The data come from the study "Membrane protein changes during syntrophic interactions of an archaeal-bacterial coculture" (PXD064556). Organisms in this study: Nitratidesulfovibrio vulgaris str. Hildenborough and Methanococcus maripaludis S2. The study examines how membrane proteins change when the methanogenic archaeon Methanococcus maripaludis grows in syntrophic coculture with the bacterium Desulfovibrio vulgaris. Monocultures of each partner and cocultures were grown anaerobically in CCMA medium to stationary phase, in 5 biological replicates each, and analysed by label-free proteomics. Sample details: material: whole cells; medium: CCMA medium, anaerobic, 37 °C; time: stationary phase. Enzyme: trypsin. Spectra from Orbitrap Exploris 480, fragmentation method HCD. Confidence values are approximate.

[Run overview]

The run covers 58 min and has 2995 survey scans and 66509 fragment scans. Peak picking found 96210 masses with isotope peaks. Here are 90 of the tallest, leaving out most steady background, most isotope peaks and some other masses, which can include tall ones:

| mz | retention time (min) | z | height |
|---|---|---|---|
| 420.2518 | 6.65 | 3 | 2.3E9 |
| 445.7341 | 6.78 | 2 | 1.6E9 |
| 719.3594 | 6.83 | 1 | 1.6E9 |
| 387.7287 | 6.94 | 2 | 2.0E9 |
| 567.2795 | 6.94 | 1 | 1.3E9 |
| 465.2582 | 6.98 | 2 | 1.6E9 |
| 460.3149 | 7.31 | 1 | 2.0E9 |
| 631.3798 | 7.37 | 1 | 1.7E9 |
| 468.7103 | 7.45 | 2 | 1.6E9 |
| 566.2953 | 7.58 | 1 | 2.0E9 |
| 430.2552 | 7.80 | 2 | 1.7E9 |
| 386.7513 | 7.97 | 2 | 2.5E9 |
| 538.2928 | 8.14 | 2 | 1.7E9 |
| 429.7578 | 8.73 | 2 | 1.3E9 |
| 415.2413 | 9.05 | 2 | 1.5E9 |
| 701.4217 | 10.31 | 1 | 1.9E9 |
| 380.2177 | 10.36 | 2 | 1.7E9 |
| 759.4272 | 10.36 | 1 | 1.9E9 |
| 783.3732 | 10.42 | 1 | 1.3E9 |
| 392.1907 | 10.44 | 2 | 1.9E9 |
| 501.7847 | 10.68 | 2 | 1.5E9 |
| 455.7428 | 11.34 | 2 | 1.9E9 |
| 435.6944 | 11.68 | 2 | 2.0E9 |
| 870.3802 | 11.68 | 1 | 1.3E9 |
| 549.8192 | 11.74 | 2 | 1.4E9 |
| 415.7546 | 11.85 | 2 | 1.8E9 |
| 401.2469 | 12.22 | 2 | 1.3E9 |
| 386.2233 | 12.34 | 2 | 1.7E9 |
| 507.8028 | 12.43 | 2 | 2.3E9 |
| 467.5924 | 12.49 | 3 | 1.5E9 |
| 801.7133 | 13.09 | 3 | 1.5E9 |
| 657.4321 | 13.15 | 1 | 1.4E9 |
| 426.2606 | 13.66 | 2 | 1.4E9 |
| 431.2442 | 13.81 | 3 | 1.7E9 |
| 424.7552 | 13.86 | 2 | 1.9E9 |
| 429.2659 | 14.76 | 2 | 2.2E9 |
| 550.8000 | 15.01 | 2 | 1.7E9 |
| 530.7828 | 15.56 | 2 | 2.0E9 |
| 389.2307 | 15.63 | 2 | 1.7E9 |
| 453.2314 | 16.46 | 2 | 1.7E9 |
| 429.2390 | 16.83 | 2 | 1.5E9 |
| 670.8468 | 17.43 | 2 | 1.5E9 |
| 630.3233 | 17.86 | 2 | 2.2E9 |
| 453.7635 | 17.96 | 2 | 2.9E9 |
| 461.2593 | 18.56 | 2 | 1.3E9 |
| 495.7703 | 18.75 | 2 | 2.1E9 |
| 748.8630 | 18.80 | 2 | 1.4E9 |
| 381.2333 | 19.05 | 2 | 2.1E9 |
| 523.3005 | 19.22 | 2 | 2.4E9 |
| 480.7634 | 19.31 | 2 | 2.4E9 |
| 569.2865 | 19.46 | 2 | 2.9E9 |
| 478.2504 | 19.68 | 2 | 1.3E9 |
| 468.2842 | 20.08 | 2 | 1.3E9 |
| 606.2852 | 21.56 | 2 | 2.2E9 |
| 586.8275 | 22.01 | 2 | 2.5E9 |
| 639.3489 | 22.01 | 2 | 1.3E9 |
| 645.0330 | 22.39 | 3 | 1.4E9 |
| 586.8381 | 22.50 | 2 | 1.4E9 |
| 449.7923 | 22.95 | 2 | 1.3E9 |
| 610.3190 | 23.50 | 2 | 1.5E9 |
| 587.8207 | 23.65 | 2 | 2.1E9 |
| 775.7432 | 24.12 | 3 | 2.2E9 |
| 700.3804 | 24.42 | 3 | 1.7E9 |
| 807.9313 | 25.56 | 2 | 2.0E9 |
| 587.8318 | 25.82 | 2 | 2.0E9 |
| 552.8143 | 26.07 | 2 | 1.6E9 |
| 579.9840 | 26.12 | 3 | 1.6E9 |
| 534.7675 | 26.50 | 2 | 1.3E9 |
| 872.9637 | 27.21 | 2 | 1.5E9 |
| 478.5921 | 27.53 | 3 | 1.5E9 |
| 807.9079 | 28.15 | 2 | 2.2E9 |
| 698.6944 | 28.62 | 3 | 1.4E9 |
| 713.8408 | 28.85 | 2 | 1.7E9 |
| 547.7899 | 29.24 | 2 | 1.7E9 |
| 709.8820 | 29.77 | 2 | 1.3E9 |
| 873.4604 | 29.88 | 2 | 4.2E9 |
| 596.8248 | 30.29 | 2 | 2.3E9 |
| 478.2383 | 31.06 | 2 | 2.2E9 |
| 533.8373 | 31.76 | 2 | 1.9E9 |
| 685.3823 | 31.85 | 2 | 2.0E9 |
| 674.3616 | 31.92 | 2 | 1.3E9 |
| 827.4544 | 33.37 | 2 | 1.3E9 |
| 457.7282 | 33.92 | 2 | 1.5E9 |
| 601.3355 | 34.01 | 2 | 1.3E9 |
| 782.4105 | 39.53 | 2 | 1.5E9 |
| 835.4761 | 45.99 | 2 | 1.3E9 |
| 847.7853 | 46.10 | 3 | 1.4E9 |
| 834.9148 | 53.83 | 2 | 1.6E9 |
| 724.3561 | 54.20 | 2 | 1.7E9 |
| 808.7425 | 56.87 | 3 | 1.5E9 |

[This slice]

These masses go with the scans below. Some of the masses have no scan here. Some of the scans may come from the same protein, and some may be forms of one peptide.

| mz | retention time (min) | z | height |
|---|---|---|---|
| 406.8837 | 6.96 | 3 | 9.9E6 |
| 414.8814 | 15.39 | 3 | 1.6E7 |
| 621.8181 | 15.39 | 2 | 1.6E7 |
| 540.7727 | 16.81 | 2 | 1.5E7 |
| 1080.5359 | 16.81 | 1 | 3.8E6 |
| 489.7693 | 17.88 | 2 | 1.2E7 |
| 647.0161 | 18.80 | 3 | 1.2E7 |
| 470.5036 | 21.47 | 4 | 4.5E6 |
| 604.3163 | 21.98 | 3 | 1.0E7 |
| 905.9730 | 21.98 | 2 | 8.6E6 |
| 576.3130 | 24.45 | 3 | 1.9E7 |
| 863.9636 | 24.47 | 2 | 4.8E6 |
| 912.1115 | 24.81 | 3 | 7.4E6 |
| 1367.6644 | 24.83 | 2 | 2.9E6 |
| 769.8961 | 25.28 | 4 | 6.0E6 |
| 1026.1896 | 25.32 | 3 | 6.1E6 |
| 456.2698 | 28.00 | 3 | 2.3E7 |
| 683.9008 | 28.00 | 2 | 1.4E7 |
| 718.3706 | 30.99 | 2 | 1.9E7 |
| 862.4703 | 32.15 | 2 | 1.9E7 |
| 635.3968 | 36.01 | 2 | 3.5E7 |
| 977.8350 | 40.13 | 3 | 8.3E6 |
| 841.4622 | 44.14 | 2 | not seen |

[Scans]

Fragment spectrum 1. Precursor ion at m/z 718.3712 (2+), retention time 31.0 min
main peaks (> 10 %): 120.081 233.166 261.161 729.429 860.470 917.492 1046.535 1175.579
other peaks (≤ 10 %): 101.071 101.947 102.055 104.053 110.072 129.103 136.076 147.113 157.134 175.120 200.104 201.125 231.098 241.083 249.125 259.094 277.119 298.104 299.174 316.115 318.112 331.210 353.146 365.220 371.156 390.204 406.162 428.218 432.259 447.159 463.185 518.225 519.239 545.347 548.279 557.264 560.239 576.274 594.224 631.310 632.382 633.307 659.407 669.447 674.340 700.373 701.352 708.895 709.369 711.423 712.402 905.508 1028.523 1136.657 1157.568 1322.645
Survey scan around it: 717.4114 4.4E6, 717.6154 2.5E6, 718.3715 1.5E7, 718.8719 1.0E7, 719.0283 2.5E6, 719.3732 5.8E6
Sequence: IFEEGMPSLTGVR
Conf.: 0.99
Explained peaks: 175.120 = y_1; 331.210 = y_3; 432.259 = y_4; 545.347 = y_5; 632.382 = y_6; 729.429 = y_7; 365.220 = y_7^2; 860.470 = y_8; 917.492 = y_9; 1046.535 = y_10; 1175.579 = y_11; 1322.645 = y_12; 261.161 = b_2; 390.204 = b_3; 576.274 = b_5; 711.423 = y_7-18; 712.402 = y_7-17; 1028.523 = y_10-18; 1157.568 = y_11-18; 233.166 = a_2; 709.369 = precursor-18^2; 201.125 = int(SL); 231.098 = int(EE-28); 241.083 = int(EE-18); 249.125 = int(FE-28); 259.094 = int(EE); 277.119 = int(FE); 298.104 = int(EEG-18); 316.115 = int(EEG); 318.112 = int(EGM); 406.162 = int(FEE); 447.159 = int(EEGM); 463.185 = int(FEEG); 102.055 = imm. E; 104.053 = imm. M; 120.081 = imm. F

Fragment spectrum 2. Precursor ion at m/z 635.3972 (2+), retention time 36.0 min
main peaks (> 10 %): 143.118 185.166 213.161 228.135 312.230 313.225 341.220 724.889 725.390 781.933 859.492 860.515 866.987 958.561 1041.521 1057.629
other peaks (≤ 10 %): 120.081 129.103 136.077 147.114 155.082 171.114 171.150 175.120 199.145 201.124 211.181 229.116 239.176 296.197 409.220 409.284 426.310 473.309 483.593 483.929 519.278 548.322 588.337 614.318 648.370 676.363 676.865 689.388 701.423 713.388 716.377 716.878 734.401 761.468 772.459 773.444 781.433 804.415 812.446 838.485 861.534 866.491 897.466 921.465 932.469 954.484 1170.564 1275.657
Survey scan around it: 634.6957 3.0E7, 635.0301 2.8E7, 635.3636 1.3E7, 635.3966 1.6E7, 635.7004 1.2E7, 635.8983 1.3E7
Sequence: IVVVSAIDNLVK
Conf.: 0.99
Explained peaks: 147.114 = y_1; 473.309 = y_4; 588.337 = y_5; 701.423 = y_6; 772.459 = y_7; 859.492 = y_8; 958.561 = y_9; 1057.629 = y_10; 213.161 = b_2; 312.230 = b_3; 129.103 = y_1-18; 185.166 = a_2

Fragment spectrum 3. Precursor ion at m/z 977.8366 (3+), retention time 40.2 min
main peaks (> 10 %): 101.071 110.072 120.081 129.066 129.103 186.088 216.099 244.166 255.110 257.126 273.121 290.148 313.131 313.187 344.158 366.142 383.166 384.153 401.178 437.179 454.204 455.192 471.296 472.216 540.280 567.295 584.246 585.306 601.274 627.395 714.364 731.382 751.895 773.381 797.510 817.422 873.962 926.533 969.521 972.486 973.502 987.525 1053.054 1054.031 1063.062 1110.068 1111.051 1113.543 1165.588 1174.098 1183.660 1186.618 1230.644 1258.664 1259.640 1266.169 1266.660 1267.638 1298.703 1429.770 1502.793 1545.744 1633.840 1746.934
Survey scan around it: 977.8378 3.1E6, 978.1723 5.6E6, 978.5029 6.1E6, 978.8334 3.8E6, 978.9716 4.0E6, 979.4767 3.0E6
Sequence: GASGQAIQNMNIIMGFDEKEGLGVGGLKP
Conf.: 0.99
Explained peaks: 244.166 = y_2; 471.296 = y_5; 926.533 = y_10; 1183.660 = y_12; 1298.703 = y_13; 1502.793 = y_15; 751.895 = y_15^2; 1633.840 = y_16; 817.422 = y_16^2; 1746.934 = y_17; 873.962 = y_17^2; 987.525 = y_19^2; 1053.054 = y_20^2; 1110.068 = y_21^2; 1174.098 = y_22^2; 1230.644 = y_23^2; 1266.169 = y_24^2; 129.066 = b_2; 216.099 = b_3; 273.121 = b_4; 401.178 = b_5; 472.216 = b_6; 585.306 = b_7; 1165.588 = y_22-17^2; 255.110 = b_4-18; 383.166 = b_5-18; 384.153 = b_5-17; 454.204 = b_6-18; 455.192 = b_6-17; 567.295 = b_7-18; 101.071 = a_2; 186.088 = int(GQ); 257.126 = int(GQA); 313.187 = int(QAI); 344.158 = int(ASGQ); 120.081 = imm. F

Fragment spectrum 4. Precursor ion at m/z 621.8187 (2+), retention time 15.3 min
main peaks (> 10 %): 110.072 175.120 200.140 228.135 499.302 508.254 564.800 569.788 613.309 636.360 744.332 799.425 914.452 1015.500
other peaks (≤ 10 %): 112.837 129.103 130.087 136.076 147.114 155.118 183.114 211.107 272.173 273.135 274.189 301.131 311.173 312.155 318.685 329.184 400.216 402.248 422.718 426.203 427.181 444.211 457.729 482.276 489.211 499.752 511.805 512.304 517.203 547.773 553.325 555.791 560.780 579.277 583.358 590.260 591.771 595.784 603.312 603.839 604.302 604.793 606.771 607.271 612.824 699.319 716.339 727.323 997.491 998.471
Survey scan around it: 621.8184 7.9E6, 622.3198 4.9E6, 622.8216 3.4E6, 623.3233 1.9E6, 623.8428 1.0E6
Sequence: NLTDYHPQVR
Conf.: 0.99
Explained peaks: 175.120 = y_1; 274.189 = y_2; 402.248 = y_3; 499.302 = y_4; 636.360 = y_5; 318.685 = y_5^2; 799.425 = y_6; 400.216 = y_6^2; 914.452 = y_7; 457.729 = y_7^2; 1015.500 = y_8; 508.254 = y_8^2; 564.800 = y_9^2; 228.135 = b_2; 329.184 = b_3; 444.211 = b_4; 607.271 = b_5; 744.332 = b_6; 482.276 = y_4-17; 997.491 = y_8-18; 998.471 = y_8-17; 555.791 = y_9-18^2; 211.107 = b_2-17; 311.173 = b_3-18; 312.155 = b_3-17; 426.203 = b_4-18; 427.181 = b_4-17; 200.140 = a_2; 579.277 = a_5; 716.339 = a_6; 613.309 = precursor-17^2; 273.135 = int(YH-28); 301.131 = int(YH); 517.203 = int(TDYH); 110.072 = imm. H; 136.076 = imm. Y

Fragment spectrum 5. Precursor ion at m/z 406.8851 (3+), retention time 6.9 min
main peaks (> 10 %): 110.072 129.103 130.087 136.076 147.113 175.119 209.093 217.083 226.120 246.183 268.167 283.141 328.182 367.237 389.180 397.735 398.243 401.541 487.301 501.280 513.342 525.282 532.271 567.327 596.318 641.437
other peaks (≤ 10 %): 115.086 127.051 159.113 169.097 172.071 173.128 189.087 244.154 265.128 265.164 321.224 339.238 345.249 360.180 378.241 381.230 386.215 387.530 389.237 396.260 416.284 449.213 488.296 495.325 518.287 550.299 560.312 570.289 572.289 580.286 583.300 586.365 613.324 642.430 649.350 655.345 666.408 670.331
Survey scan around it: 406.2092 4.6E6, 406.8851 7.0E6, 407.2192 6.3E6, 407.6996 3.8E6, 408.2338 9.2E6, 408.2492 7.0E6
Sequence: none found

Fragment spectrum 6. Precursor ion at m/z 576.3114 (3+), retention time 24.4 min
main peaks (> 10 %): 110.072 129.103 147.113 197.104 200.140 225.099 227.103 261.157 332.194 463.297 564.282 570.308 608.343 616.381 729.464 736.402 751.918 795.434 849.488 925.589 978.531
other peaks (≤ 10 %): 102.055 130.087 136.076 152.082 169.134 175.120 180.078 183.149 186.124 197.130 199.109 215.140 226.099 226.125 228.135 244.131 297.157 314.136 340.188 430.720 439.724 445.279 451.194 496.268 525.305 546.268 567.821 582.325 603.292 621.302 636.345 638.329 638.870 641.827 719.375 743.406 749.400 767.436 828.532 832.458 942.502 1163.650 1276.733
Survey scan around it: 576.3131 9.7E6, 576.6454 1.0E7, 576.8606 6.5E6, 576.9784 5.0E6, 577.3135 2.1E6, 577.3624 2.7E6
Sequence: HSPEIGKELQYLANK
Conf.: 0.99
Explained peaks: 147.113 = y_1; 261.157 = y_2; 332.194 = y_3; 445.279 = y_4; 608.343 = y_5; 736.402 = y_6; 849.488 = y_7; 978.531 = y_8; 1163.650 = y_10; 582.325 = y_10^2; 1276.733 = y_11; 638.870 = y_11^2; 751.918 = y_13^2; 795.434 = y_14^2; 225.099 = b_2; 451.194 = b_4; 226.099 = b_4^2; 564.282 = b_5; 621.302 = b_6; 749.400 = b_7; 439.724 = b_8^2; 496.268 = b_9^2; 641.827 = b_11^2; 129.103 = y_1-18; 130.087 = y_1-17; 244.131 = y_2-17; 719.375 = y_6-17; 832.458 = y_7-17; 743.406 = y_13-17^2; 546.268 = b_5-18; 603.292 = b_6-18; 430.720 = b_8-18^2; 197.104 = a_2; 570.308 = precursor-18^3; 186.124 = int(GK); 199.109 = int(PE-28); 227.103 = int(PE); 314.136 = int(SPE); 340.188 = int(PEI); 525.305 = int(PEIGK); 102.055 = imm. E; 110.072 = imm. H; 136.076 = imm. Y
Probable second peptide in the scan: NIPVIAKLER [z=2] - 175.120 = y_1; 228.135 = b_2; 616.381 = y_5; 729.464 = y_6; 828.532 = y_7; 925.589 = y_8

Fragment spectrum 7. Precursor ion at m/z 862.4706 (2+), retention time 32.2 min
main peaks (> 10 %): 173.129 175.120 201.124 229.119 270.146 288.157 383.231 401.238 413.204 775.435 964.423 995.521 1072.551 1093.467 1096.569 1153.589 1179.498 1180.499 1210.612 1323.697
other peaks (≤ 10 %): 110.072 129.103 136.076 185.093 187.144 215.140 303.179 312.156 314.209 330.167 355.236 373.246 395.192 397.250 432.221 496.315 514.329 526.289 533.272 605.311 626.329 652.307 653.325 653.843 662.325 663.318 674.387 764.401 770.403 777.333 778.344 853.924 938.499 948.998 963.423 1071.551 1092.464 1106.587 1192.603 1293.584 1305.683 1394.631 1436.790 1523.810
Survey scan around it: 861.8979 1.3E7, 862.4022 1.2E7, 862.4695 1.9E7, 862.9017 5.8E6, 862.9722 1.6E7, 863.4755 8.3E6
Sequence: TVSIIGGTGYTGSELLR
Conf.: 0.99
Explained peaks: 175.120 = y_1; 674.387 = y_6; 775.435 = y_7; 938.499 = y_8; 995.521 = y_9; 1096.569 = y_10; 1153.589 = y_11; 1210.612 = y_12; 1323.697 = y_13; 1436.790 = y_14; 1523.810 = y_15; 201.124 = b_2; 288.157 = b_3; 401.238 = b_4; 514.329 = b_5; 1192.603 = y_12-18; 1305.683 = y_13-18; 653.843 = y_13-17^2; 270.146 = b_3-18; 383.231 = b_4-18; 496.315 = b_5-18; 173.129 = a_2; 373.246 = a_4; 314.209 = int(SII); 136.076 = imm. Y
Probable second peptide in the scan: DLTTLSEWDETEQR [z=2] - 229.119 = b_2; 303.179 = y_2; 330.167 = b_3; 432.221 = y_3; 533.272 = y_4; 963.423 = y_7; 1092.464 = y_8; 1179.498 = y_9

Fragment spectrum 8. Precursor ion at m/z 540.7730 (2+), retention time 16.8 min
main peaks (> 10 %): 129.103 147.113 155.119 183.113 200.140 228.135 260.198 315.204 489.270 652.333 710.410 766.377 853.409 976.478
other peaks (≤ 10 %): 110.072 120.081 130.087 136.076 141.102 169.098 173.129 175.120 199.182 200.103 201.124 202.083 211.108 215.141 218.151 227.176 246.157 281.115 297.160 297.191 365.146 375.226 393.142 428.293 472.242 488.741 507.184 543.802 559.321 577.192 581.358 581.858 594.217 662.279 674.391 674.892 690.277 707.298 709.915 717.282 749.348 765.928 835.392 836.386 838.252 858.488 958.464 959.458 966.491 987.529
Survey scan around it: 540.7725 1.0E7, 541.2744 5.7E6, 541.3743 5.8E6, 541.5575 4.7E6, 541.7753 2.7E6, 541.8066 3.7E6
Sequence: NLSNYNDLK
Conf.: 0.99
Explained peaks: 147.113 = y_1; 260.198 = y_2; 375.226 = y_3; 489.270 = y_4; 652.333 = y_5; 766.377 = y_6; 853.409 = y_7; 966.491 = y_8; 228.135 = b_2; 129.103 = y_1-18; 130.087 = y_1-17; 472.242 = y_4-17; 749.348 = y_6-17; 835.392 = y_7-18; 836.386 = y_7-17; 211.108 = b_2-17; 297.160 = b_3-18; 200.140 = a_2; 173.129 = int(LS-28); 183.113 = int(LS-18); 201.124 = int(LS); 202.083 = int(SN); 365.146 = int(SNY); 393.142 = int(YND); 507.184 = int(NYND); 136.076 = imm. Y

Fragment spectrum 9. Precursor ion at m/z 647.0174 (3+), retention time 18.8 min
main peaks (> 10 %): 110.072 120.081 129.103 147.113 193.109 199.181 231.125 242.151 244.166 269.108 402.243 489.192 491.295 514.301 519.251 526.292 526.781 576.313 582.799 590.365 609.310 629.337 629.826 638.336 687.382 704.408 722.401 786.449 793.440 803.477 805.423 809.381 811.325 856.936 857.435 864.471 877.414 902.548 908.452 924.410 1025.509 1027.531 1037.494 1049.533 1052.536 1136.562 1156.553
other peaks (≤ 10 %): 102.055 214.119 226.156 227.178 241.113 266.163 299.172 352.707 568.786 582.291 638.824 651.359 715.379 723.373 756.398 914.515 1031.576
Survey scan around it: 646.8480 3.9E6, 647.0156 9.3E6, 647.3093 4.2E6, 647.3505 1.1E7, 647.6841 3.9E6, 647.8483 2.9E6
Sequence: LLSNHDEVEVVNVTSRK
Conf.: 0.99
Explained peaks: 147.113 = y_1; 491.295 = y_4; 590.365 = y_5; 704.408 = y_6; 352.707 = y_6^2; 803.477 = y_7; 402.243 = y_7^2; 902.548 = y_8; 756.398 = y_13^2; 856.936 = y_15^2; 227.178 = b_2; 809.381 = b_7; 908.452 = b_8; 1037.494 = b_9; 519.251 = b_9^2; 1136.562 = b_10; 568.786 = b_10^2; 129.103 = y_1-18; 687.382 = y_6-17; 786.449 = y_7-17; 609.310 = b_11-18^2; 199.181 = a_2; 214.119 = int(VN); 102.055 = imm. E; 110.072 = imm. H; 857.435 = y_15^2 isotope
Probable second peptide in the scan: HMGYPVFNSNK [z=2] - 269.108 = b_2; 489.192 = b_4; 805.423 = y_7; 1025.509 = y_9; 1156.553 = y_10

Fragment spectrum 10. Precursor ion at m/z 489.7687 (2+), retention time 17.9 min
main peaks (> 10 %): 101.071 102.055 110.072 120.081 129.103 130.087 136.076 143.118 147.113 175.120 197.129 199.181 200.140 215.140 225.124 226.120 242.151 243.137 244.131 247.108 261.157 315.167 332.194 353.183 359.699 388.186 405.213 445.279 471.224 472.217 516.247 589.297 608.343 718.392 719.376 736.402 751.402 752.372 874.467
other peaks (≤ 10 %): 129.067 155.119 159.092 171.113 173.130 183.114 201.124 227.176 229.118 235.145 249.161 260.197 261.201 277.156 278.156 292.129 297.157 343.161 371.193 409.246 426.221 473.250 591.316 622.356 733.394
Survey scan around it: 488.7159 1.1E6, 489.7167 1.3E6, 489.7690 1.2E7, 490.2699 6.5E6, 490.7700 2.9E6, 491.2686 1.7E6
Against scan 6, this peptide measures about 748.39 Da lighter. Recurring here: that scan's y_1, y_2, y_3, y_4, y_5 and y_6.
Sequence: ELQYLANK
Conf.: 0.99
Explained peaks: 147.113 = y_1; 261.157 = y_2; 332.194 = y_3; 445.279 = y_4; 608.343 = y_5; 736.402 = y_6; 243.137 = b_2; 371.193 = b_3; 129.103 = y_1-18; 130.087 = y_1-17; 244.131 = y_2-17; 315.167 = y_3-17; 591.316 = y_5-17; 719.376 = y_6-17; 225.124 = b_2-18; 353.183 = b_3-18; 516.247 = b_4-18; 102.055 = a_1; 215.140 = a_2; 242.151 = int(LQ); 249.161 = int(YL-28); 277.156 = int(YL); 292.129 = int(QY); 405.213 = int(LQY); 101.071 = imm. Q; 136.076 = imm. Y

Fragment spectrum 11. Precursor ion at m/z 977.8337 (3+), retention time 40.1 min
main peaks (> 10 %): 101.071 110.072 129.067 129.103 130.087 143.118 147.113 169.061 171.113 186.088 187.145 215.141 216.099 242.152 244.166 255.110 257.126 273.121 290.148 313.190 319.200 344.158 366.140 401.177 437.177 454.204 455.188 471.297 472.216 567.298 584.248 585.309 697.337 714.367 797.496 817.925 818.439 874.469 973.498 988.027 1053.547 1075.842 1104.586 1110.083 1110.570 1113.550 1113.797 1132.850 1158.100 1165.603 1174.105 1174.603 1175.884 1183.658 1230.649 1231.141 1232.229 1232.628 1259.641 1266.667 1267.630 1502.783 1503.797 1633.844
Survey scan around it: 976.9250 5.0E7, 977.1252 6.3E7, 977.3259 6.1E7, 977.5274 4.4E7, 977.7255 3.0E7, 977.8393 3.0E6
The same precursor as scan 3 and at about the same time. Recurring here: scan 3's y_2, y_5, y_12, y_15, y_16, y_21^2, y_22^2 and y_23^2.
Sequence: GASGQAIQNMNIIMGFDEKEGLGVGGLKP
Conf.: 0.90
Explained peaks: 244.166 = y_2; 471.297 = y_5; 797.496 = y_9; 1183.658 = y_12; 1502.783 = y_15; 1633.844 = y_16; 1110.083 = y_21^2; 1174.105 = y_22^2; 1230.649 = y_23^2; 129.067 = b_2; 216.099 = b_3; 273.121 = b_4; 401.177 = b_5; 472.216 = b_6; 585.309 = b_7; 714.367 = y_14-18^2; 1165.603 = y_22-17^2; 255.110 = b_4-18; 454.204 = b_6-18; 455.188 = b_6-17; 567.298 = b_7-18; 101.071 = a_2; 257.126 = int(GQA); 313.190 = int(QAI); 344.158 = int(ASGQ); 1503.797 = y_15 isotope

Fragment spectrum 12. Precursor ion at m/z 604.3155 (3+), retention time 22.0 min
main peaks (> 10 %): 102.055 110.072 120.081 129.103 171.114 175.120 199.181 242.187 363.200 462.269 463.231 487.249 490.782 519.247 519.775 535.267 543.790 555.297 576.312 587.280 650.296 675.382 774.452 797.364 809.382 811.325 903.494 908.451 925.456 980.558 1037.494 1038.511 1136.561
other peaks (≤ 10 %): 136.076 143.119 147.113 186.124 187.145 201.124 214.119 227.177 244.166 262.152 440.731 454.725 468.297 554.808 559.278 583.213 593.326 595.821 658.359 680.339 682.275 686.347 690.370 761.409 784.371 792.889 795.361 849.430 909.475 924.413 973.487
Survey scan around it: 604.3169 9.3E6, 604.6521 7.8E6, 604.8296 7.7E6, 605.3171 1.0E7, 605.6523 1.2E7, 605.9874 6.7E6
Relative to scan 9, this peptide measures about 128.11 Da lighter. The peaks in common include scan 9's b_2, b_7, b_8, b_9, b_9^2 and b_10. Shifted by that mass, divided by the ion's charge: scan 9's y_5 to 462.269 (y_4 here), y_6 to 576.312 (y_5 here), y_7 to 675.382 (y_6 here), y_8 to 774.452 (y_7 here), y_15^2 to 792.889 (y_14^2 here).
Sequence: LLSNHDEVEVVNVTSR
Conf.: 0.99
Explained peaks: 175.120 = y_1; 262.152 = y_2; 363.200 = y_3; 462.269 = y_4; 576.312 = y_5; 675.382 = y_6; 774.452 = y_7; 903.494 = y_8; 792.889 = y_14^2; 849.430 = y_15^2; 227.177 = b_2; 680.339 = b_6; 809.382 = b_7; 908.451 = b_8; 454.725 = b_8^2; 1037.494 = b_9; 519.247 = b_9^2; 1136.561 = b_10; 658.359 = y_6-17; 784.371 = y_14-17^2; 199.181 = a_2; 186.124 = int(VN-28); 201.124 = int(LS); 214.119 = int(VN); 102.055 = imm. E; 110.072 = imm. H

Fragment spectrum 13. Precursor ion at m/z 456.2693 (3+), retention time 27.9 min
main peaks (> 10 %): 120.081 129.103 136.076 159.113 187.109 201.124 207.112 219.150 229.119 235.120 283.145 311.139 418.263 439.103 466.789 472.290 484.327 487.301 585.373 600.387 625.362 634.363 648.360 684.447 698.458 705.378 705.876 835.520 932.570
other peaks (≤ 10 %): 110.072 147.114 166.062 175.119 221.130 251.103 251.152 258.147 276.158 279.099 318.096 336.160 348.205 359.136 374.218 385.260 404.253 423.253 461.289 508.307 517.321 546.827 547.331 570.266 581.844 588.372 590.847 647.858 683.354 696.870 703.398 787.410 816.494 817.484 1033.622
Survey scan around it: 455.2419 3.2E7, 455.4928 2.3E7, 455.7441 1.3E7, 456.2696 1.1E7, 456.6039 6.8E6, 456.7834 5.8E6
Sequence: VSFTPHLLPVTR
Conf.: 0.99
Explained peaks: 175.119 = y_1; 472.290 = y_4; 585.373 = y_5; 698.458 = y_6; 835.520 = y_7; 418.263 = y_7^2; 932.570 = y_8; 466.789 = y_8^2; 1033.622 = y_9; 590.847 = y_10^2; 634.363 = y_11^2; 187.109 = b_2; 508.307 = y_9-18^2; 581.844 = y_10-18^2; 625.362 = y_11-18^2; 159.113 = a_2; 201.124 = int(VT); 235.120 = int(PH); 251.152 = int(HL); 348.205 = int(PHL); 461.289 = int(PHLL); 110.072 = imm. H; 120.081 = imm. F

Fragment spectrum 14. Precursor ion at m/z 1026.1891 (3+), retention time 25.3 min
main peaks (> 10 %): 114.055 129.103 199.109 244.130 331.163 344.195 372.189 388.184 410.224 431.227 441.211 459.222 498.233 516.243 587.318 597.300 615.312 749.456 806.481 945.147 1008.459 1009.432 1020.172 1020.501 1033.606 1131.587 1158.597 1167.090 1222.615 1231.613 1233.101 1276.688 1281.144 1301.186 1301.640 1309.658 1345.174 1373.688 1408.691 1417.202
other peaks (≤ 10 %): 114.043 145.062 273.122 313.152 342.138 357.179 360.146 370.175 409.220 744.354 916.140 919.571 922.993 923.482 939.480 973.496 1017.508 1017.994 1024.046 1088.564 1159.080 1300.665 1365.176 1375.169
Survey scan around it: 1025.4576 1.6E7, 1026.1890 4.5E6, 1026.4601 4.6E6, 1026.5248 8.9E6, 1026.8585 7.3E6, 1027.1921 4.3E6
Sequence: SGVSGAGVEASQTTHFANVNENIGPYKITK
Conf.: 0.99
Explained peaks: 749.456 = y_6; 806.481 = y_7; 919.571 = y_8; 1033.606 = y_9; 1276.688 = y_11; 922.993 = y_16^2; 973.496 = y_17^2; 1024.046 = y_18^2; 1131.587 = y_20^2; 1167.090 = y_21^2; 1231.613 = y_22^2; 1281.144 = y_23^2; 1309.658 = y_24^2; 1345.174 = y_25^2; 1373.688 = y_26^2; 1417.202 = y_27^2; 945.147 = y_27^3; 145.062 = b_2; 244.130 = b_3; 331.163 = b_4; 388.184 = b_5; 459.222 = b_6; 516.243 = b_7; 615.312 = b_8; 744.354 = b_9; 129.103 = y_1-18; 1158.597 = y_21-17^2; 1222.615 = y_22-18^2; 1300.665 = y_24-18^2; 1365.176 = y_26-17^2; 1408.691 = y_27-17^2; 313.152 = b_4-18; 370.175 = b_5-18; 441.211 = b_6-18; 498.233 = b_7-18; 597.300 = b_8-18; 431.227 = a_6; 587.318 = a_8; 1020.172 = precursor-18^3; 1020.501 = precursor-17^3; 273.122 = int(SGAG); 357.179 = int(ENI)

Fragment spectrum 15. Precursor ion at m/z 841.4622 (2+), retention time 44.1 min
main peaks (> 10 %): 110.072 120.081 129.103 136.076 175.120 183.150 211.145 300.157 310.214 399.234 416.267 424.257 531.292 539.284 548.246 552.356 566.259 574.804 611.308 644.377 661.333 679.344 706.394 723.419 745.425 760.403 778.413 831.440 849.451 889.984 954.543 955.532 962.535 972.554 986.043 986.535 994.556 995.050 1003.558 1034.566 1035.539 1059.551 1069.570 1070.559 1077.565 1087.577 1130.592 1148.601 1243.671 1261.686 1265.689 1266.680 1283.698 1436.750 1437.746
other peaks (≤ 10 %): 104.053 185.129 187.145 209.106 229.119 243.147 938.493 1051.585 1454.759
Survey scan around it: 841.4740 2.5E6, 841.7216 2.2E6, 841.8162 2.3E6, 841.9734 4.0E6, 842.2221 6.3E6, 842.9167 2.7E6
Sequence: unknown

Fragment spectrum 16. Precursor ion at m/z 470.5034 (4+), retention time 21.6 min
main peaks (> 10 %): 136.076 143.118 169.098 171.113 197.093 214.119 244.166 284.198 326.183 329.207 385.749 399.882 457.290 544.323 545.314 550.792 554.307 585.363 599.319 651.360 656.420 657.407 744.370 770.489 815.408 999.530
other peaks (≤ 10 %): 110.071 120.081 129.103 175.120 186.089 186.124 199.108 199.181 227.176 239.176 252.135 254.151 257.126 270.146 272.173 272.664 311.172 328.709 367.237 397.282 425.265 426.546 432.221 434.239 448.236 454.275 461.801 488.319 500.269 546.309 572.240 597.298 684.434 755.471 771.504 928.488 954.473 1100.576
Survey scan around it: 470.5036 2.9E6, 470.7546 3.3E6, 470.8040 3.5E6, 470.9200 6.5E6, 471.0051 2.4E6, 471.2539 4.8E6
Sequence: HSGKIDSAVYGLPELHR
Conf.: 0.90
Explained peaks: 175.120 = y_1; 425.265 = y_3; 554.307 = y_4; 651.360 = y_5; 326.183 = y_5^2; 448.236 = b_9^2; 110.071 = imm. H; 136.076 = imm. Y
Probable second peptide in the scan: VNPTALAFSHEPK [z=3] - 214.119 = b_2; 244.166 = y_2; 311.172 = b_3; 597.298 = y_5; 744.370 = y_6; 815.408 = y_7; 928.488 = y_8; 999.530 = y_9; 1100.576 = y_10

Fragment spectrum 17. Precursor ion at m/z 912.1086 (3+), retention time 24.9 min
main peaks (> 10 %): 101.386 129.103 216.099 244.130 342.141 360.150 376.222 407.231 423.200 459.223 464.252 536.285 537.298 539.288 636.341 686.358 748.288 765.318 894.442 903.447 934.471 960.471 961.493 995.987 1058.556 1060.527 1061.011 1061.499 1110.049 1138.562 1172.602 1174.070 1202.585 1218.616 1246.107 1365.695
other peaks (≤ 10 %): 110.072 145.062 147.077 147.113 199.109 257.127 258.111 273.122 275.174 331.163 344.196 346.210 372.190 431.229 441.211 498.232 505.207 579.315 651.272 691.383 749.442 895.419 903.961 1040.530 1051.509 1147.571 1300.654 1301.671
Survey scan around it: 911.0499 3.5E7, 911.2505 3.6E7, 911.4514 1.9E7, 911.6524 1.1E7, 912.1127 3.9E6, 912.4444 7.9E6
Against scan 14, the neutral mass is about 342.24 Da lighter. Recurring here: that scan's b_2, b_3, b_4 and b_6. Shifted by that mass, divided by the ion's charge: that scan's y_20^2 to 960.471 (y_17^2 here), y_21^2 to 995.987 (y_18^2 here), y_24^2 to 1138.562 (y_21^2 here), y_25^2 to 1174.070 (y_22^2 here), y_26^2 to 1202.585 (y_23^2 here).
Sequence: SGVSGAGVEASQTTHFANVNENIGPYK
Conf.: 0.99
Explained peaks: 147.113 = y_1; 407.231 = y_3; 464.252 = y_4; 691.383 = y_6; 934.471 = y_8; 1147.571 = y_10; 1218.616 = y_11; 1365.695 = y_12; 960.471 = y_17^2; 995.987 = y_18^2; 1110.049 = y_20^2; 1138.562 = y_21^2; 1174.070 = y_22^2; 1202.585 = y_23^2; 1246.107 = y_24^2; 145.062 = b_2; 244.130 = b_3; 331.163 = b_4; 459.223 = b_6; 129.103 = y_1-18; 147.077 = y_2-17^2; 1051.509 = y_19-18^2; 441.211 = b_6-18; 498.232 = b_7-18; 431.229 = a_6; 110.072 = imm. H
Probable second peptide in the scan: NTGSYQNPPDLGPSTFK [z=2] - 216.099 = b_2; 273.122 = b_3; 579.315 = y_5; 636.341 = y_6; 651.272 = b_6; 765.318 = b_7; 1058.556 = y_10; 1172.602 = y_11; 1300.654 = y_12

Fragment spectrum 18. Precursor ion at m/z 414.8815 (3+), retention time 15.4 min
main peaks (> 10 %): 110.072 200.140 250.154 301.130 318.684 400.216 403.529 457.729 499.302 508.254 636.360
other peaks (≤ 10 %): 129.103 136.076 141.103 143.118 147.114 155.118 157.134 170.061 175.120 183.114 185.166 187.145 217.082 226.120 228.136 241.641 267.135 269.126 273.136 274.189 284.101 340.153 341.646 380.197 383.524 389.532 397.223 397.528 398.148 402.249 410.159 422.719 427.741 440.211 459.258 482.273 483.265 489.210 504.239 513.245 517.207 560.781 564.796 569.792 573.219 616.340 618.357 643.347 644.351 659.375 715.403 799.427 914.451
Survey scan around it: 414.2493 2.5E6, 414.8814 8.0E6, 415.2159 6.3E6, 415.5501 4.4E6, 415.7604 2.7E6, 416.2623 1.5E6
The same neutral mass as scan 4, in a different charge state and at about the same time. Shared peaks include that scan's y_5, y_5^2, y_6, y_6^2, y_7, y_7^2, y_8^2 and y_9^2.
Sequence: NLTDYHPQVR
Conf.: 0.99
Explained peaks: 175.120 = y_1; 274.189 = y_2; 402.249 = y_3; 499.302 = y_4; 250.154 = y_4^2; 636.360 = y_5; 318.684 = y_5^2; 799.427 = y_6; 400.216 = y_6^2; 914.451 = y_7; 457.729 = y_7^2; 508.254 = y_8^2; 564.796 = y_9^2; 228.136 = b_2; 482.273 = y_4-17; 241.641 = y_4-17^2; 200.140 = a_2; 217.082 = int(TD); 226.120 = int(PQ); 273.136 = int(YH-28); 301.130 = int(YH); 517.207 = int(TDYH); 110.072 = imm. H; 136.076 = imm. Y

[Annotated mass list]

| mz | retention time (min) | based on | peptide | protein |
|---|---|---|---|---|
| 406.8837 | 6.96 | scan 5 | no label | - |
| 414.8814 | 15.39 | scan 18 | NLTDYHPQVR | argC |
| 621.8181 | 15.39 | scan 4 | NLTDYHPQVR | argC |
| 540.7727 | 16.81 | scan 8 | NLSNYNDLK | argC |
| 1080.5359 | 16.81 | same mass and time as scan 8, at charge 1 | NLSNYNDLK | argC |
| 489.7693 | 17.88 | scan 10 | ELQYLANK | argC |
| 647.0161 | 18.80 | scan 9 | LLSNHDEVEVVNVTSRK | argC |
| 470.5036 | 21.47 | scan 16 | HSGKIDSAVYGLPELHR | argC |
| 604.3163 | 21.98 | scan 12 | LLSNHDEVEVVNVTSR | argC |
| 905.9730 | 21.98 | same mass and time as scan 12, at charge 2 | LLSNHDEVEVVNVTSR | argC |
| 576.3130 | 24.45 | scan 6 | HSPEIGKELQYLANK | argC |
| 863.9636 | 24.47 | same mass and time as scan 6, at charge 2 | HSPEIGKELQYLANK | argC |
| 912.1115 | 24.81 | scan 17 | SGVSGAGVEASQTTHFANVNENIGPYK | argC |
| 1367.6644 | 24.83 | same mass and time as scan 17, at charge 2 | SGVSGAGVEASQTTHFANVNENIGPYK | argC |
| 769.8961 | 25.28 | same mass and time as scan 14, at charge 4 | SGVSGAGVEASQTTHFANVNENIGPYKITK | argC |
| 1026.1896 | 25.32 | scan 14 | SGVSGAGVEASQTTHFANVNENIGPYKITK | argC |
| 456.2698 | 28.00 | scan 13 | VSFTPHLLPVTR | argC |
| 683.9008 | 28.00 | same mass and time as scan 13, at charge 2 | VSFTPHLLPVTR | argC |
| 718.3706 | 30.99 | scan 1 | IFEEGMPSLTGVR | argC |
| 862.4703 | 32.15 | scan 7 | TVSIIGGTGYTGSELLR | argC |
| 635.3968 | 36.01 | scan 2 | IVVVSAIDNLVK | argC |
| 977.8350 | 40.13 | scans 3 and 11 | GASGQAIQNMNIIMGFDEKEGLGVGGLKP | argC |
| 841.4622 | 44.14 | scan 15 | no label | - |

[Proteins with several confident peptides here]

- Scans 1, 2, 3, 4, 6, 7, 8, 9, 10, 11, 12, 13, 14, 16, 17 and 18: 14 peptides of N-acetyl-gamma-glutamyl-phosphate reductase (argC, Q6M102, Methanococcus maripaludis). These scans cover residues 3-36, 41-59, 119-135, 177-206, 209-223, 227-238, 273-285 and 303-343 of its 343 residues.